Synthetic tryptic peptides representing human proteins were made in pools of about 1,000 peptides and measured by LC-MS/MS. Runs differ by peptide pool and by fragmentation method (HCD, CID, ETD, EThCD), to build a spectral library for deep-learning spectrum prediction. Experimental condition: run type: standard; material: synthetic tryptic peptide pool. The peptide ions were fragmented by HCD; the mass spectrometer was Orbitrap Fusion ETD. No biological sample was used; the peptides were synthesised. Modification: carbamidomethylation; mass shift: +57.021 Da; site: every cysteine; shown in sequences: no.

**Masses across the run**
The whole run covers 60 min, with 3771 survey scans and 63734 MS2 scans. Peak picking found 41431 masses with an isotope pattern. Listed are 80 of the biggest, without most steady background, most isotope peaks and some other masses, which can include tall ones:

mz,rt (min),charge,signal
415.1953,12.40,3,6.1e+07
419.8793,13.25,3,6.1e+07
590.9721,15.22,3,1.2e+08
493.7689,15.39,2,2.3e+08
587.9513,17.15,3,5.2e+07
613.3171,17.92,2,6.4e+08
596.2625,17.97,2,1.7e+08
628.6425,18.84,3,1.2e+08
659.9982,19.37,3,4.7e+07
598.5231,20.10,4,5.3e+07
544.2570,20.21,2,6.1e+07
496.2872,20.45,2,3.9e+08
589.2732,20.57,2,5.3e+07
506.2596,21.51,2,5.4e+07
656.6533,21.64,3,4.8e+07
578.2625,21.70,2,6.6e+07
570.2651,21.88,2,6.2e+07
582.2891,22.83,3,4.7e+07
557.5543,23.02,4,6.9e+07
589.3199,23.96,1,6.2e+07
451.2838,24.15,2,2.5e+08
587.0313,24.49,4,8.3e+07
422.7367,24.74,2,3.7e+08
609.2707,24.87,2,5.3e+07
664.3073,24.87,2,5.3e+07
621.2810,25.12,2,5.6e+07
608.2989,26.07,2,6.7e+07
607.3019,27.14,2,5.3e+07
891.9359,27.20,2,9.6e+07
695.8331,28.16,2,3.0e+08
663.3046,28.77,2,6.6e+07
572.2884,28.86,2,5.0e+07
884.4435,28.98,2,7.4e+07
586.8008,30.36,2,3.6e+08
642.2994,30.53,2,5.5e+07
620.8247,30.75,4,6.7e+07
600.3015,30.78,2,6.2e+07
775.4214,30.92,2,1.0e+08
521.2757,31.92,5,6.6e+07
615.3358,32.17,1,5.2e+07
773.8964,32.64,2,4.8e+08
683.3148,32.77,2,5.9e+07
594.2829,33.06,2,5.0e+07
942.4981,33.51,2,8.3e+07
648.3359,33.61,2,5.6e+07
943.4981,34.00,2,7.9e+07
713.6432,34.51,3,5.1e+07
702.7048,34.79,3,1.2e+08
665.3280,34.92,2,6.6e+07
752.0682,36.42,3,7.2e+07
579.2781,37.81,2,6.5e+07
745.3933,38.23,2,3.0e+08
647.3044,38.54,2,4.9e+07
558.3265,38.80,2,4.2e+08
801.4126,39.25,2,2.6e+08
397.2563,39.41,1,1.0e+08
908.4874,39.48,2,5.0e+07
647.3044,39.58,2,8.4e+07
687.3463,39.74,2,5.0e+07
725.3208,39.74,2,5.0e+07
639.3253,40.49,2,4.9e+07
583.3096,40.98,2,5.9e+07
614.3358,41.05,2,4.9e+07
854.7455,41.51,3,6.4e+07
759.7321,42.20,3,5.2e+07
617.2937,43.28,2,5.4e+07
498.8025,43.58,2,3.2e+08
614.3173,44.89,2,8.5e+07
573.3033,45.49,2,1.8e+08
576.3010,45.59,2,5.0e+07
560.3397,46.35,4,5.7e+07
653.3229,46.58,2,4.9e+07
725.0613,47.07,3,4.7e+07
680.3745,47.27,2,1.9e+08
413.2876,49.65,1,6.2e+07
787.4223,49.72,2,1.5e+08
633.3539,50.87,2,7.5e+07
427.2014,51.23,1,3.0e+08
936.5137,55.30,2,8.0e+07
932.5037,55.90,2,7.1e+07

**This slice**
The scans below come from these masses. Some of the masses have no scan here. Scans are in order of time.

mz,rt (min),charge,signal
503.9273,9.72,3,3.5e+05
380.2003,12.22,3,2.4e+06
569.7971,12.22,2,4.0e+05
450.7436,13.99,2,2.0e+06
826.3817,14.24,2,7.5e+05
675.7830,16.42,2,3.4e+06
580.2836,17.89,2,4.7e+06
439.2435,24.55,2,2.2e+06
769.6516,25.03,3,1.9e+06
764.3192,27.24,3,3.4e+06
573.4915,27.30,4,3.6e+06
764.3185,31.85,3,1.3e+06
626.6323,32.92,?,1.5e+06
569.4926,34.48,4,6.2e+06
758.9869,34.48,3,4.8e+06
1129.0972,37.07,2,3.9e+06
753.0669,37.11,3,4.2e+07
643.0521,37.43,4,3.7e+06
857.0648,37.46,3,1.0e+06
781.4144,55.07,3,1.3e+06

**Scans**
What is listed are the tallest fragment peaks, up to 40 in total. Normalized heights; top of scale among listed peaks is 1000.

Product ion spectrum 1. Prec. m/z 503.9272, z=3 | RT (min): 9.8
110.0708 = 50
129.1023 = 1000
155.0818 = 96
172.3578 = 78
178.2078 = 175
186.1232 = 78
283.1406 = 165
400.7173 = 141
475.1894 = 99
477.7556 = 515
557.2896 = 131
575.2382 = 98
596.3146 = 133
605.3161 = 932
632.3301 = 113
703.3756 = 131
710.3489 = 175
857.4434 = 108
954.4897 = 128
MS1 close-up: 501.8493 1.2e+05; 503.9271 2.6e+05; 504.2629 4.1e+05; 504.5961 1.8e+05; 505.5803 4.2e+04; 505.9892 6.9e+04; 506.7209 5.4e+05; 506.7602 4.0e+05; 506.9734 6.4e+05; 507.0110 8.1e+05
Possible sequences:
#1 DGKPGTPGPAGEKGNK [90%]
Peak identities:
632.3301: y6
703.3756: y7
400.7173: y8^2
857.4434: y9
477.7556: y10^2
605.3161: y13^2
710.3489: b8
129.1023: y1-H2O
596.3146: y13-H2O^2
283.1406: b3-H2O
155.0818: internal PG
186.1232: internal GK

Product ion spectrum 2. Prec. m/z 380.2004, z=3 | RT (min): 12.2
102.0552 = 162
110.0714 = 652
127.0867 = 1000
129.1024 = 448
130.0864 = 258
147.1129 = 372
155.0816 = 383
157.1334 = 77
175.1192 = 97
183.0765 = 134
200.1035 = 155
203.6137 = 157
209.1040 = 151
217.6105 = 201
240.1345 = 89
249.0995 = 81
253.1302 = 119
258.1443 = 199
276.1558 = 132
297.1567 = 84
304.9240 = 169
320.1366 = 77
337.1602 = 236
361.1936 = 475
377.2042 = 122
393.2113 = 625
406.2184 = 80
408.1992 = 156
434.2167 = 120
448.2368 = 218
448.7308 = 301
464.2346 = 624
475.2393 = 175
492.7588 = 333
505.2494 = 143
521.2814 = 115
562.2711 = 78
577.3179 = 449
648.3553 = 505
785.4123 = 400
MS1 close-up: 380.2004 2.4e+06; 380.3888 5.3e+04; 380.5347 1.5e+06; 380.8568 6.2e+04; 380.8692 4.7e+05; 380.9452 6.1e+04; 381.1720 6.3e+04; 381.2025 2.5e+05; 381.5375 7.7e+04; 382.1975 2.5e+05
Possible sequences:
#1 GPAQHAISTEK [99%]
Peak identities:
147.1129: y1
276.1558: y2
377.2042: y3
464.2346: y4
577.3179: y5
648.3553: y6
785.4123: y7
393.2113: y7^2
492.7588: y9^2
361.1936: y10^3
155.0816: b2
562.2711: b6
129.1024: y1-H2O
130.0864: y1-NH3
258.1443: y2-H2O
448.2368: y8-H2O^2
448.7308: y8-NH3^2
127.0867: a2
200.1035: internal AQ
209.1040: internal HA
297.1567: internal PAQ
337.1602: internal AQH
408.1992: internal AQHA
434.2167: internal PAQH
505.2494: internal PAQHA
102.0552: imm. E
110.0714: imm. H

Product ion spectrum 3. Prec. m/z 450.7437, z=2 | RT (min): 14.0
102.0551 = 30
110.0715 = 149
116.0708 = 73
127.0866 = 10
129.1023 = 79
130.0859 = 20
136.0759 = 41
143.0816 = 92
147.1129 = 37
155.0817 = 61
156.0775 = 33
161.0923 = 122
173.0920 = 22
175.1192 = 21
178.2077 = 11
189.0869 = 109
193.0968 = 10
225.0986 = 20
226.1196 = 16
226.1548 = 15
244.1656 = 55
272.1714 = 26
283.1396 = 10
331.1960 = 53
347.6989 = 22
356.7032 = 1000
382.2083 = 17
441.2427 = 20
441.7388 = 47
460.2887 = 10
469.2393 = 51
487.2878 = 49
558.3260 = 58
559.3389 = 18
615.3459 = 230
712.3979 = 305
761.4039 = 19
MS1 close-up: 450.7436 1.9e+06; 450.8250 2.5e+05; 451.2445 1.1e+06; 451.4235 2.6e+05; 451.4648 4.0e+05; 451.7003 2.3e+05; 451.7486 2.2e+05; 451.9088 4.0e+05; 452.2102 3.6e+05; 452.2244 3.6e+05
Possible sequences:
#1 STPGAGVSPK [99%]
Peak identities:
147.1129: y1
244.1656: y2
331.1960: y3
487.2878: y5
558.3260: y6
615.3459: y7
712.3979: y8
356.7032: y8^2
189.0869: b2
129.1023: y1-H2O
130.0859: y1-NH3
226.1548: y2-H2O
347.6989: y8-H2O^2
161.0923: a2
441.7388: p-H2O^2
127.0866: internal PG-CO
155.0817: internal PG
226.1196: internal PGA
283.1396: internal PGAG
382.2083: internal PGAGV
469.2393: internal PGAGVS
559.3389: y6+i

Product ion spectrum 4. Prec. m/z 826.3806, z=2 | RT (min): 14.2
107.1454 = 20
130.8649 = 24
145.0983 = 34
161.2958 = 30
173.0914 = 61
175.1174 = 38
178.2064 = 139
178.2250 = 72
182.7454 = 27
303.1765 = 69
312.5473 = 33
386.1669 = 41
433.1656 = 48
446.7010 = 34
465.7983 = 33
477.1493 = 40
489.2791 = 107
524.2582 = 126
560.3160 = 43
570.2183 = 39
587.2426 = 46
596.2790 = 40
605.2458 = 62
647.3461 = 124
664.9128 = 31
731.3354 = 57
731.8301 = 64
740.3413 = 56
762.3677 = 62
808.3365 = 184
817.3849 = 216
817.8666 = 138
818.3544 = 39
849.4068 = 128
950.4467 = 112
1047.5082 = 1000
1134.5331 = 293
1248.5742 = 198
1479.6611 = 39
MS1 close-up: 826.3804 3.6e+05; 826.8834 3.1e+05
Possible sequences:
#1 TASGSNSPTSDSASVQR [99%]
Peak identities:
175.1174: y1
303.1765: y2
489.2791: y4
560.3160: y5
647.3461: y6
762.3677: y7
849.4068: y8
950.4467: y9
1047.5082: y10
524.2582: y10^2
1134.5331: y11
1248.5742: y12
1479.6611: y15
740.3413: y15^2
173.0914: b2
605.2458: b7
731.3354: y15-H2O^2
731.8301: y15-NH3^2
386.1669: b5-H2O
587.2426: b7-H2O
145.0983: a2
817.3849: p-H2O^2
817.8666: p-NH3^2
818.3544: p-NH3^2+i

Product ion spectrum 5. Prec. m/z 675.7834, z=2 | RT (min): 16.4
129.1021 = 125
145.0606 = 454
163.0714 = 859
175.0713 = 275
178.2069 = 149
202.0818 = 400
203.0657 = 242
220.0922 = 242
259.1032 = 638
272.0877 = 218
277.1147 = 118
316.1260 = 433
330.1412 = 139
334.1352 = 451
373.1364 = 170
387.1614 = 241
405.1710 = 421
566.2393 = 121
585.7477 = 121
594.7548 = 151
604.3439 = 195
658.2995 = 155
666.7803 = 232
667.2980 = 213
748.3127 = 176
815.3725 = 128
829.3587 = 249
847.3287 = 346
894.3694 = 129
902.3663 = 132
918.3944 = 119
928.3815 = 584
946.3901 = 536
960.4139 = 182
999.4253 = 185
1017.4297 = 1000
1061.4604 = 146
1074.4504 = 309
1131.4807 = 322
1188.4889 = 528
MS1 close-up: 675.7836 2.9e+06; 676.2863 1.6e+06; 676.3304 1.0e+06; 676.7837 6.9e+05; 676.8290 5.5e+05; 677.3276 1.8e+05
Possible sequences:
#1 DSSTMSHTVAGGGSG [99%]
Peak identities:
163.0714: y2
220.0922: y3
277.1147: y4
334.1352: y5
405.1710: y6
960.4139: y11
1061.4604: y12
203.0657: b2
847.3287: b8
946.3901: b9
1017.4297: b10
1074.4504: b11
1131.4807: b12
566.2393: b12^2
1188.4889: b13
594.7548: b13^2
145.0606: y2-H2O
202.0818: y3-H2O
259.1032: y4-H2O
316.1260: y5-H2O
387.1614: y6-H2O
272.0877: b3-H2O
373.1364: b4-H2O
928.3815: b9-H2O
999.4253: b10-H2O
585.7477: b13-H2O^2
175.0713: a2
918.3944: a9
666.7803: p-H2O^2

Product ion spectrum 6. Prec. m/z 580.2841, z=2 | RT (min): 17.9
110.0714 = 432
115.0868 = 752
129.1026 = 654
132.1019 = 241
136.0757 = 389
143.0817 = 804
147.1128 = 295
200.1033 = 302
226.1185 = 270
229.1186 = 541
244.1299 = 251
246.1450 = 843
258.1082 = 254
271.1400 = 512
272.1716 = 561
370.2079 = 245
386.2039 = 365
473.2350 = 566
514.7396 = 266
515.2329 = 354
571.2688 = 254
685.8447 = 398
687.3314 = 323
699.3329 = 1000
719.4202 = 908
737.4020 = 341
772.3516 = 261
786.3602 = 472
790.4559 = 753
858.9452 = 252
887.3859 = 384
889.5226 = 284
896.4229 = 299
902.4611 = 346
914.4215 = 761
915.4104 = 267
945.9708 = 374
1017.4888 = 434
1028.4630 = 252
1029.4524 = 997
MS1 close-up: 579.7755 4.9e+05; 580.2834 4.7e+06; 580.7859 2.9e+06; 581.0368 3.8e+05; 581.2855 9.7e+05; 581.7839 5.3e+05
Possible sequences:
#1 AADKSPESQNL [99%]
Peak identities:
132.1019: y1
246.1450: y2
687.3314: y6
902.4611: y8
1017.4888: y9
143.0817: b2
258.1082: b3
386.2039: b4
473.2350: b5
699.3329: b7
786.3602: b8
914.4215: b9
1028.4630: b10
514.7396: b10^2
229.1186: y2-NH3
115.0868: a2
244.1299: internal DK
915.4104: b9+i

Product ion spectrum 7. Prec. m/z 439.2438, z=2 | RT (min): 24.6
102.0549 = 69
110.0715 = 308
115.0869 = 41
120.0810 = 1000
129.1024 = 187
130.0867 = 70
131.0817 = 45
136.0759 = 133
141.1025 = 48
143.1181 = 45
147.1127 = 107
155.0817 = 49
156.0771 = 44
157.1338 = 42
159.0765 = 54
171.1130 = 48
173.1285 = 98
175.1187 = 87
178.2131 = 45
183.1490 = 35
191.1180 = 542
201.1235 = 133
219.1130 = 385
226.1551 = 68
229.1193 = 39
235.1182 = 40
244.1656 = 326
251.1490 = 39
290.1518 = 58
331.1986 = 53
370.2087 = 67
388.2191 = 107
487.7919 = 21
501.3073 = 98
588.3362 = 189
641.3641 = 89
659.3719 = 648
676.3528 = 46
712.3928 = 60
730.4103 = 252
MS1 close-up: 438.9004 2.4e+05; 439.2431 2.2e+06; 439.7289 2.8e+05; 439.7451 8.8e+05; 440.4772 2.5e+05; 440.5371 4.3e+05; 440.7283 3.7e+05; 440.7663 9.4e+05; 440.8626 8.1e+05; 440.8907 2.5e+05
Possible sequences:
#1 FAASIGSPK [99%]
Peak identities:
147.1127: y1
244.1656: y2
331.1986: y3
388.2191: y4
501.3073: y5
588.3362: y6
659.3719: y7
730.4103: y8
219.1130: b2
290.1518: b3
129.1024: y1-H2O
130.0867: y1-NH3
226.1551: y2-H2O
370.2087: y4-H2O
641.3641: y7-H2O
712.3928: y8-H2O
191.1180: a2
131.0817: internal AS-CO
143.1181: internal IG-CO
159.0765: internal AS
171.1130: internal IG
173.1285: internal SI-CO
201.1235: internal SI
120.0810: imm. F

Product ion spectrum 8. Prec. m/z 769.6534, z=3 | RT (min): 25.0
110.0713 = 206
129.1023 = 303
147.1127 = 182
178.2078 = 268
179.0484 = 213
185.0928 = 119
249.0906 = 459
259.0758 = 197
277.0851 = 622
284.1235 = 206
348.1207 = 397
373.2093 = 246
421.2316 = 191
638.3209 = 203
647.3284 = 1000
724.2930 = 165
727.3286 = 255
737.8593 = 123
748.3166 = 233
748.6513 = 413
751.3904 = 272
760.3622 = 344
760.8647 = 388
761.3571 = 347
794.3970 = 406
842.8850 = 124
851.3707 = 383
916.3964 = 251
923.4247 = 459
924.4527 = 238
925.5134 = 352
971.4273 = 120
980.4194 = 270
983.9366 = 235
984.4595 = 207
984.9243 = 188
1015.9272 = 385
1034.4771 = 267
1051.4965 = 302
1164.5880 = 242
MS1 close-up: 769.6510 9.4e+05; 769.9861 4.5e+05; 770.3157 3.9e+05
Possible sequences:
#1 M[Oxidation]EAEETM[Oxidation]ECLQEFPEHHK [99%]
Peak identities:
147.1127: y1
421.2316: y3
647.3284: y5
794.3970: y6
923.4247: y7
1051.4965: y8
1164.5880: y9
727.3286: y11^2
851.3707: y13^2
980.4194: y15^2
1015.9272: y16^2
277.0851: b2
348.1207: b3
129.1023: y1-H2O
1034.4771: y8-NH3
971.4273: y15-H2O^2
983.9366: y16-CH4SO^2
259.0758: b2-H2O
284.1235: b3-CH4SO
249.0906: a2
748.3166: p-CH4SO^3
110.0713: imm. H
748.6513: p-CH4SO^3+i

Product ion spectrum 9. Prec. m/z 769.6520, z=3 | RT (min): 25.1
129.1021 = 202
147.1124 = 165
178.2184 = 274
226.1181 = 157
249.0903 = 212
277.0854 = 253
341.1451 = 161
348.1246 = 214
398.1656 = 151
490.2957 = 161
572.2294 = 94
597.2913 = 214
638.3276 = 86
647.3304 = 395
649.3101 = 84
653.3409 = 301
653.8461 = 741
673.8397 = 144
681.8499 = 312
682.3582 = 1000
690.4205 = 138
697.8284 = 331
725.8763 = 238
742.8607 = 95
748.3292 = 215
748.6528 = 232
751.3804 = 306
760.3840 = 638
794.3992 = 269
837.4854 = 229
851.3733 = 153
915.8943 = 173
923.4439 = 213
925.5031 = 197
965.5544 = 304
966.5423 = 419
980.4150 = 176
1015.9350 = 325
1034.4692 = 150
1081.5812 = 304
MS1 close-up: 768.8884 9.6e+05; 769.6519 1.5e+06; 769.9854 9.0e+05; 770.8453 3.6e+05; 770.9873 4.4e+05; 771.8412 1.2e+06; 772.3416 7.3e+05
The same precursor as scan 8 and at about the same time. Shared peaks include that scan's b3, y1, y5, y6, y7, y13^2, y15^2 and y16^2.
Possible sequences:
#1 M[Oxidation]EAEETM[Oxidation]ECLQEFPEHHK [90%]
Peak identities:
147.1124: y1
647.3304: y5
794.3992: y6
923.4439: y7
851.3733: y13^2
915.8943: y14^2
980.4150: y15^2
1015.9350: y16^2
277.0854: b2
348.1246: b3
129.1021: y1-H2O
1034.4692: y8-NH3
249.0903: a2
748.3292: p-CH4SO^3
748.6528: p-CH4SO^3+i

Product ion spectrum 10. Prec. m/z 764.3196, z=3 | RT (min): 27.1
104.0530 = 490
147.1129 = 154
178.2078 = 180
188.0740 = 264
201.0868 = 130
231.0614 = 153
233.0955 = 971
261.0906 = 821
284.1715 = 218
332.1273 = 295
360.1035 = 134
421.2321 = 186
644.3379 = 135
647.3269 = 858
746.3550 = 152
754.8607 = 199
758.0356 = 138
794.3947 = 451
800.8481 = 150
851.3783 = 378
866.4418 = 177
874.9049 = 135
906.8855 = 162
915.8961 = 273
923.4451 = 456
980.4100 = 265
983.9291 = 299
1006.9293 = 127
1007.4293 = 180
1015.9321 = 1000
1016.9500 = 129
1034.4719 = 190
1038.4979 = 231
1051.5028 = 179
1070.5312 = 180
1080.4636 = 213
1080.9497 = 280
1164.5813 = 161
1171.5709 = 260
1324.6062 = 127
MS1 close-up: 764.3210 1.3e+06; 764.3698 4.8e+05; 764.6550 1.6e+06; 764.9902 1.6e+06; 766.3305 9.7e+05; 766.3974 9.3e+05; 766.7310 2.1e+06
Against scan 9, the neutral mass is about 16.00 Da lighter. Shared peaks include that scan's y1, y5, y6, y7, y13^2, y14^2, y15^2 and y16^2. Shifted by that mass: that scan's b2 to 261.0906, b3 to 332.1273.
Possible sequences:
#1 MEAEETM[Oxidation]ECLQEFPEHHK [99%]
Peak identities:
147.1129: y1
284.1715: y2
421.2321: y3
647.3269: y5
794.3947: y6
923.4451: y7
1051.5028: y8
1164.5813: y9
1324.6062: y10
800.8481: y12^2
851.3783: y13^2
915.8961: y14^2
980.4100: y15^2
1015.9321: y16^2
1080.4636: y17^2
261.0906: b2
332.1273: b3
1034.4719: y8-NH3
906.8855: y14-H2O^2
983.9291: y16-CH4SO^2
1006.9293: y16-H2O^2
1007.4293: y16-NH3^2
233.0955: a2
201.0868: internal EA
104.0530: imm. M
1080.9497: y17^2+i

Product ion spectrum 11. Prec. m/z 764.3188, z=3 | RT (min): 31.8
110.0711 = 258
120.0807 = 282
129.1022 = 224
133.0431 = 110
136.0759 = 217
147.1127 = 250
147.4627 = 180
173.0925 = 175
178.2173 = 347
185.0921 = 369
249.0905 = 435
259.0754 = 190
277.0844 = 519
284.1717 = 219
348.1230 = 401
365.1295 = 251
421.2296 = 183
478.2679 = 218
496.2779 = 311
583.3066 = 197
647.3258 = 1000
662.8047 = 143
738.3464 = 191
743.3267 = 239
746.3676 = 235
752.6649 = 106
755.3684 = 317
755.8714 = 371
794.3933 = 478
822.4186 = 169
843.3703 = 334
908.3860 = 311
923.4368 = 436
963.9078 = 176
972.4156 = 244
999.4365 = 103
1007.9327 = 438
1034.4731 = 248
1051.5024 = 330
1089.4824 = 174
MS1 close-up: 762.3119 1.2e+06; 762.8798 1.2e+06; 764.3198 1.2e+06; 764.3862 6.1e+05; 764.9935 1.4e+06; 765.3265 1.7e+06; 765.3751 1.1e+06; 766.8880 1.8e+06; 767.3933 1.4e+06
The same precursor as scan 10, but 5 min later. A modification may sit on another residue here, which would move the fragments between the two sites. The peaks in common include scan 10's y1, y2, y3, y5, y6, y7 and y8.
Possible sequences:
#1 M[Oxidation]EAEETMECLQEFPEHHK [99%]
Peak identities:
147.1127: y1
284.1717: y2
421.2296: y3
647.3258: y5
794.3933: y6
923.4368: y7
1051.5024: y8
662.8047: y10^2
843.3703: y13^2
972.4156: y15^2
1007.9327: y16^2
277.0844: b2
348.1230: b3
129.1022: y1-H2O
1034.4731: y8-NH3
963.9078: y15-NH3^2
259.0754: b2-H2O
249.0905: a2
110.0711: imm. H
120.0807: imm. F
133.0431: imm. C(cam)

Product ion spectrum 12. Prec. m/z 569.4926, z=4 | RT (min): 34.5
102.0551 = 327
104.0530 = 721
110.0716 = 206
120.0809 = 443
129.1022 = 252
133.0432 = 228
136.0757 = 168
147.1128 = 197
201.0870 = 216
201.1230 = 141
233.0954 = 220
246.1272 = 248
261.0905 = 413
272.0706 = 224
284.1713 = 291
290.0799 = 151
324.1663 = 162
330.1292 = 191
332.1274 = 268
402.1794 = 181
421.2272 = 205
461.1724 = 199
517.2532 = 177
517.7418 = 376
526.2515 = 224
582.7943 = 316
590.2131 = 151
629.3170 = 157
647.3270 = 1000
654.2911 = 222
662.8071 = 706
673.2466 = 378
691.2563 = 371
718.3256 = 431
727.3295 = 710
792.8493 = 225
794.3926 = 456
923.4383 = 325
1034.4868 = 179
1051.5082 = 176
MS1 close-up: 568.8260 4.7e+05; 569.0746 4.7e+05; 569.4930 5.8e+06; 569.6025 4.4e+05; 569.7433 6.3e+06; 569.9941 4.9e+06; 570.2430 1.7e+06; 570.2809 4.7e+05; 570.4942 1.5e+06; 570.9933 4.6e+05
Compared with scan 11, this peptide measures about 15.99 Da lighter. The peaks in common include that scan's y1, y2, y3, y5, y6, y7 and y10^2. Moved by the same mass: scan 11's b2 to 261.0905, b3 to 332.1274.
Possible sequences:
#1 MEAEETMECLQEFPEHHK [99%]
Peak identities:
147.1128: y1
284.1713: y2
421.2272: y3
647.3270: y5
324.1663: y5^2
794.3926: y6
923.4383: y7
526.2515: y8^2
582.7943: y9^2
662.8071: y10^2
727.3295: y11^2
792.8493: y12^2
261.0905: b2
332.1274: b3
461.1724: b4
590.2131: b5
691.2563: b6
129.1022: y1-H2O
629.3170: y5-H2O
517.7418: y8-NH3^2
654.2911: y10-NH3^2
718.3256: y11-H2O^2
673.2466: b6-H2O
233.0954: a2
201.0870: internal EA
272.0706: internal EC-H2O
290.0799: internal EC
330.1292: internal EAE
402.1794: internal CLQ
102.0551: imm. E
104.0530: imm. M
110.0716: imm. H
120.0809: imm. F
133.0432: imm. C(cam)

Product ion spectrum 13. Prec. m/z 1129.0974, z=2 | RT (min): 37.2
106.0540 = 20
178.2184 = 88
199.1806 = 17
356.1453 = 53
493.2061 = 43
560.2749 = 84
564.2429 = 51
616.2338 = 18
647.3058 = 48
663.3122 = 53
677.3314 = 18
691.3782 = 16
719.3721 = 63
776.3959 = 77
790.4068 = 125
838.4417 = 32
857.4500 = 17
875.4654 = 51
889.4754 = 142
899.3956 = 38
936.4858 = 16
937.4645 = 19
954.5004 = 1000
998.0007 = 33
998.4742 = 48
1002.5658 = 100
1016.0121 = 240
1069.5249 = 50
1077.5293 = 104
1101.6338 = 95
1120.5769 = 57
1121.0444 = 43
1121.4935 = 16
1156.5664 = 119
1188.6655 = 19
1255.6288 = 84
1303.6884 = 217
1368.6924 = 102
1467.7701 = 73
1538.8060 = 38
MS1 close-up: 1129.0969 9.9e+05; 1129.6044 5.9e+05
Possible sequences:
#1 ILPEEHAVLVSDPPLSPSSNR [99%]
Peak identities:
560.2749: y5
647.3058: y6
857.4500: y8
954.5004: y9
1069.5249: y10
1156.5664: y11
1255.6288: y12
1368.6924: y13
1467.7701: y14
1538.8060: y15
838.4417: y16^2
1016.0121: y19^2
719.3721: b6
790.4068: b7
889.4754: b8
1002.5658: b9
1101.6338: b10
1188.6655: b11
1303.6884: b12
936.4858: y9-H2O
937.4645: y9-NH3
199.1806: a2
691.3782: a6
1120.5769: p-NH3^2
356.1453: internal PEE
493.2061: internal PEEH
564.2429: internal PEEHA
663.3122: internal PEEHAV

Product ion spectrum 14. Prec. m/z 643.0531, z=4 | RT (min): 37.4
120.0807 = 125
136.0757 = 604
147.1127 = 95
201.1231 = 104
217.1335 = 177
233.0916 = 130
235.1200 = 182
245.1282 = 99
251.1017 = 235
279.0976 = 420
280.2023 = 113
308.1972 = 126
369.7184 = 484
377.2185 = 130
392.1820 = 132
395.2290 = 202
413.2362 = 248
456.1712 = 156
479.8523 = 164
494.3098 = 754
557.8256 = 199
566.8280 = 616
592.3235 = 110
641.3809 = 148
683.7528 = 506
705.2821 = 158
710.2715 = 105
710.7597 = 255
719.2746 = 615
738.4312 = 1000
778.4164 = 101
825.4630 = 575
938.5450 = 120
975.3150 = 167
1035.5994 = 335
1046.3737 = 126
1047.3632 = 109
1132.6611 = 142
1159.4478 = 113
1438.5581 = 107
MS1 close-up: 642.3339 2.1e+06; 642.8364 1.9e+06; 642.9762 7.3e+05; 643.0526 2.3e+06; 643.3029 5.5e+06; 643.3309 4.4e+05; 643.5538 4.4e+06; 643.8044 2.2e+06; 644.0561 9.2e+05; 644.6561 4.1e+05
Possible sequences:
#1 YDLANQDHM[Oxidation]M[Oxidation]DAPPLSPFPHIK [99%]
Peak identities:
147.1127: y1
494.3098: y4
641.3809: y5
738.4312: y6
369.7184: y6^2
825.4630: y7
413.2362: y7^2
938.5450: y8
1035.5994: y9
1132.6611: y10
566.8280: y10^2
279.0976: b2
392.1820: b3
683.7528: b11^2
719.2746: b12^2
557.8256: y10-H2O^2
710.2715: b12-H2O^2
710.7597: b12-NH3^2
251.1017: a2
201.1231: internal LS
217.1335: internal PF-CO
235.1200: internal PH
245.1282: internal PF
308.1972: internal PPL
395.2290: internal PPLS
592.3235: internal PFPHI
120.0807: imm. F
136.0757: imm. Y

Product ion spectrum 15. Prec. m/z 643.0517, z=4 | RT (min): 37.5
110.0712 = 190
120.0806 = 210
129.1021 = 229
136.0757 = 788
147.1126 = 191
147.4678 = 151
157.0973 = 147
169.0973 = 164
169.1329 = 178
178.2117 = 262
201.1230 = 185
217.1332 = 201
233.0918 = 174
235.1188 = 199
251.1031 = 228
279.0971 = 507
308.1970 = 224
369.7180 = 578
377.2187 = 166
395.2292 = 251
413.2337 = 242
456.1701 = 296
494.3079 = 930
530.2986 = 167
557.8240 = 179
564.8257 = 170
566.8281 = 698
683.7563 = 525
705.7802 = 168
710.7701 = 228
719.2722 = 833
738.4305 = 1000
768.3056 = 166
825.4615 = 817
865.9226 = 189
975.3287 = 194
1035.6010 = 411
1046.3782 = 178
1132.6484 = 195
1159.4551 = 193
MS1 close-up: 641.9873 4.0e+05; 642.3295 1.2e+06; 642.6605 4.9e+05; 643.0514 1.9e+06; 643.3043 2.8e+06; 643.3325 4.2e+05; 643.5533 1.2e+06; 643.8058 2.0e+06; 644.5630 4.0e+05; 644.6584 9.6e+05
Same precursor as scan 14 and at about the same time. The peaks in common include that scan's y4, y6, y6^2, y7, y7^2, y9, y10 and y10^2.
Possible sequences:
#1 YDLANQDHM[Oxidation]M[Oxidation]DAPPLSPFPHIK [90%]
Peak identities:
147.1126: y1
494.3079: y4
738.4305: y6
369.7180: y6^2
825.4615: y7
413.2337: y7^2
1035.6010: y9
1132.6484: y10
566.8281: y10^2
279.0971: b2
683.7563: b11^2
719.2722: b12^2
129.1021: y1-H2O
557.8240: y10-H2O^2
251.1031: a2
169.0973: internal AP
201.1230: internal LS
235.1188: internal PH
308.1970: internal PPL
395.2292: internal PPLS
110.0712: imm. H
120.0806: imm. F
136.0757: imm. Y

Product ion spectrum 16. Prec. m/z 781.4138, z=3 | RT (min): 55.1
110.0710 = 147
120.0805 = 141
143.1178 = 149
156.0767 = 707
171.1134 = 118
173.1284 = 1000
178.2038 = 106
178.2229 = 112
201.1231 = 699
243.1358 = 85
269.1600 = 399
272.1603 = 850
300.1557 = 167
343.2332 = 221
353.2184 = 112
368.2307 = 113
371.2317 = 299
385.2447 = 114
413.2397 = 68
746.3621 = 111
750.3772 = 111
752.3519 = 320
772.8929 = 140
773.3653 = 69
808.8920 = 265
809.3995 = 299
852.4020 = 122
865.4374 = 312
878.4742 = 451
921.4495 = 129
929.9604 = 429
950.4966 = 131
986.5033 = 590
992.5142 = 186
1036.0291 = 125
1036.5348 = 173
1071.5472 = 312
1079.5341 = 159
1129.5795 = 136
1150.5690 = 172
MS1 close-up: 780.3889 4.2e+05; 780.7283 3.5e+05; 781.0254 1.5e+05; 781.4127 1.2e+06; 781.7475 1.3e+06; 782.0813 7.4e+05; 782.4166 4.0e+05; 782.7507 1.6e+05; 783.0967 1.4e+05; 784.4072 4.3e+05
Possible sequences:
#1 SIAVLELICDVHNPGQDLVIH [99%]
Peak identities:
156.0767: y1
269.1600: y2
368.2307: y3
878.4742: y8
992.5142: y9
1129.5795: y10
752.3519: y13^2
808.8920: y14^2
865.4374: y15^2
929.9604: y16^2
986.5033: y17^2
1036.0291: y18^2
1071.5472: y19^2
201.1231: b2
272.1603: b3
371.2317: b4
921.4495: y16-NH3^2
353.2184: b4-H2O
772.8929: b14-NH3^2
173.1284: a2
343.2332: a4
143.1178: internal AV-CO
171.1134: internal AV
243.1358: internal LE
413.2397: internal AVLE
110.0710: imm. H
809.3995: y14^2+i
1036.5348: y18^2+i

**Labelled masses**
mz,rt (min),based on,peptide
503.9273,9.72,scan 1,DGKPGTPGPAGEKGNK
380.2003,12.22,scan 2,GPAQHAISTEK
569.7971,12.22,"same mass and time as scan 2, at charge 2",GPAQHAISTEK
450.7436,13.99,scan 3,STPGAGVSPK
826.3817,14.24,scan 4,TASGSNSPTSDSASVQR
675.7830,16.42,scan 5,DSSTMSHTVAGGGSG
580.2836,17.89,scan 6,AADKSPESQNL
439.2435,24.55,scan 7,FAASIGSPK
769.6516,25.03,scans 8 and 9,M[Oxidation]EAEETM[Oxidation]ECLQEFPEHHK
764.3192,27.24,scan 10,MEAEETM[Oxidation]ECLQEFPEHHK
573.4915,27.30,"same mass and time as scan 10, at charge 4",MEAEETM[Oxidation]ECLQEFPEHHK
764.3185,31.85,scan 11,M[Oxidation]EAEETMECLQEFPEHHK
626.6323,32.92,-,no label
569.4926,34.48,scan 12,MEAEETMECLQEFPEHHK
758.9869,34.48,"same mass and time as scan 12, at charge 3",MEAEETMECLQEFPEHHK
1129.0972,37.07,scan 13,ILPEEHAVLVSDPPLSPSSNR
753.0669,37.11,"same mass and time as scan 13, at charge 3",ILPEEHAVLVSDPPLSPSSNR
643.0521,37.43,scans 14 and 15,YDLANQDHM[Oxidation]M[Oxidation]DAPPLSPFPHIK
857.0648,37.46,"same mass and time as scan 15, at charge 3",YDLANQDHM[Oxidation]M[Oxidation]DAPPLSPFPHIK
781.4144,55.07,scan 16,SIAVLELICDVHNPGQDLVIH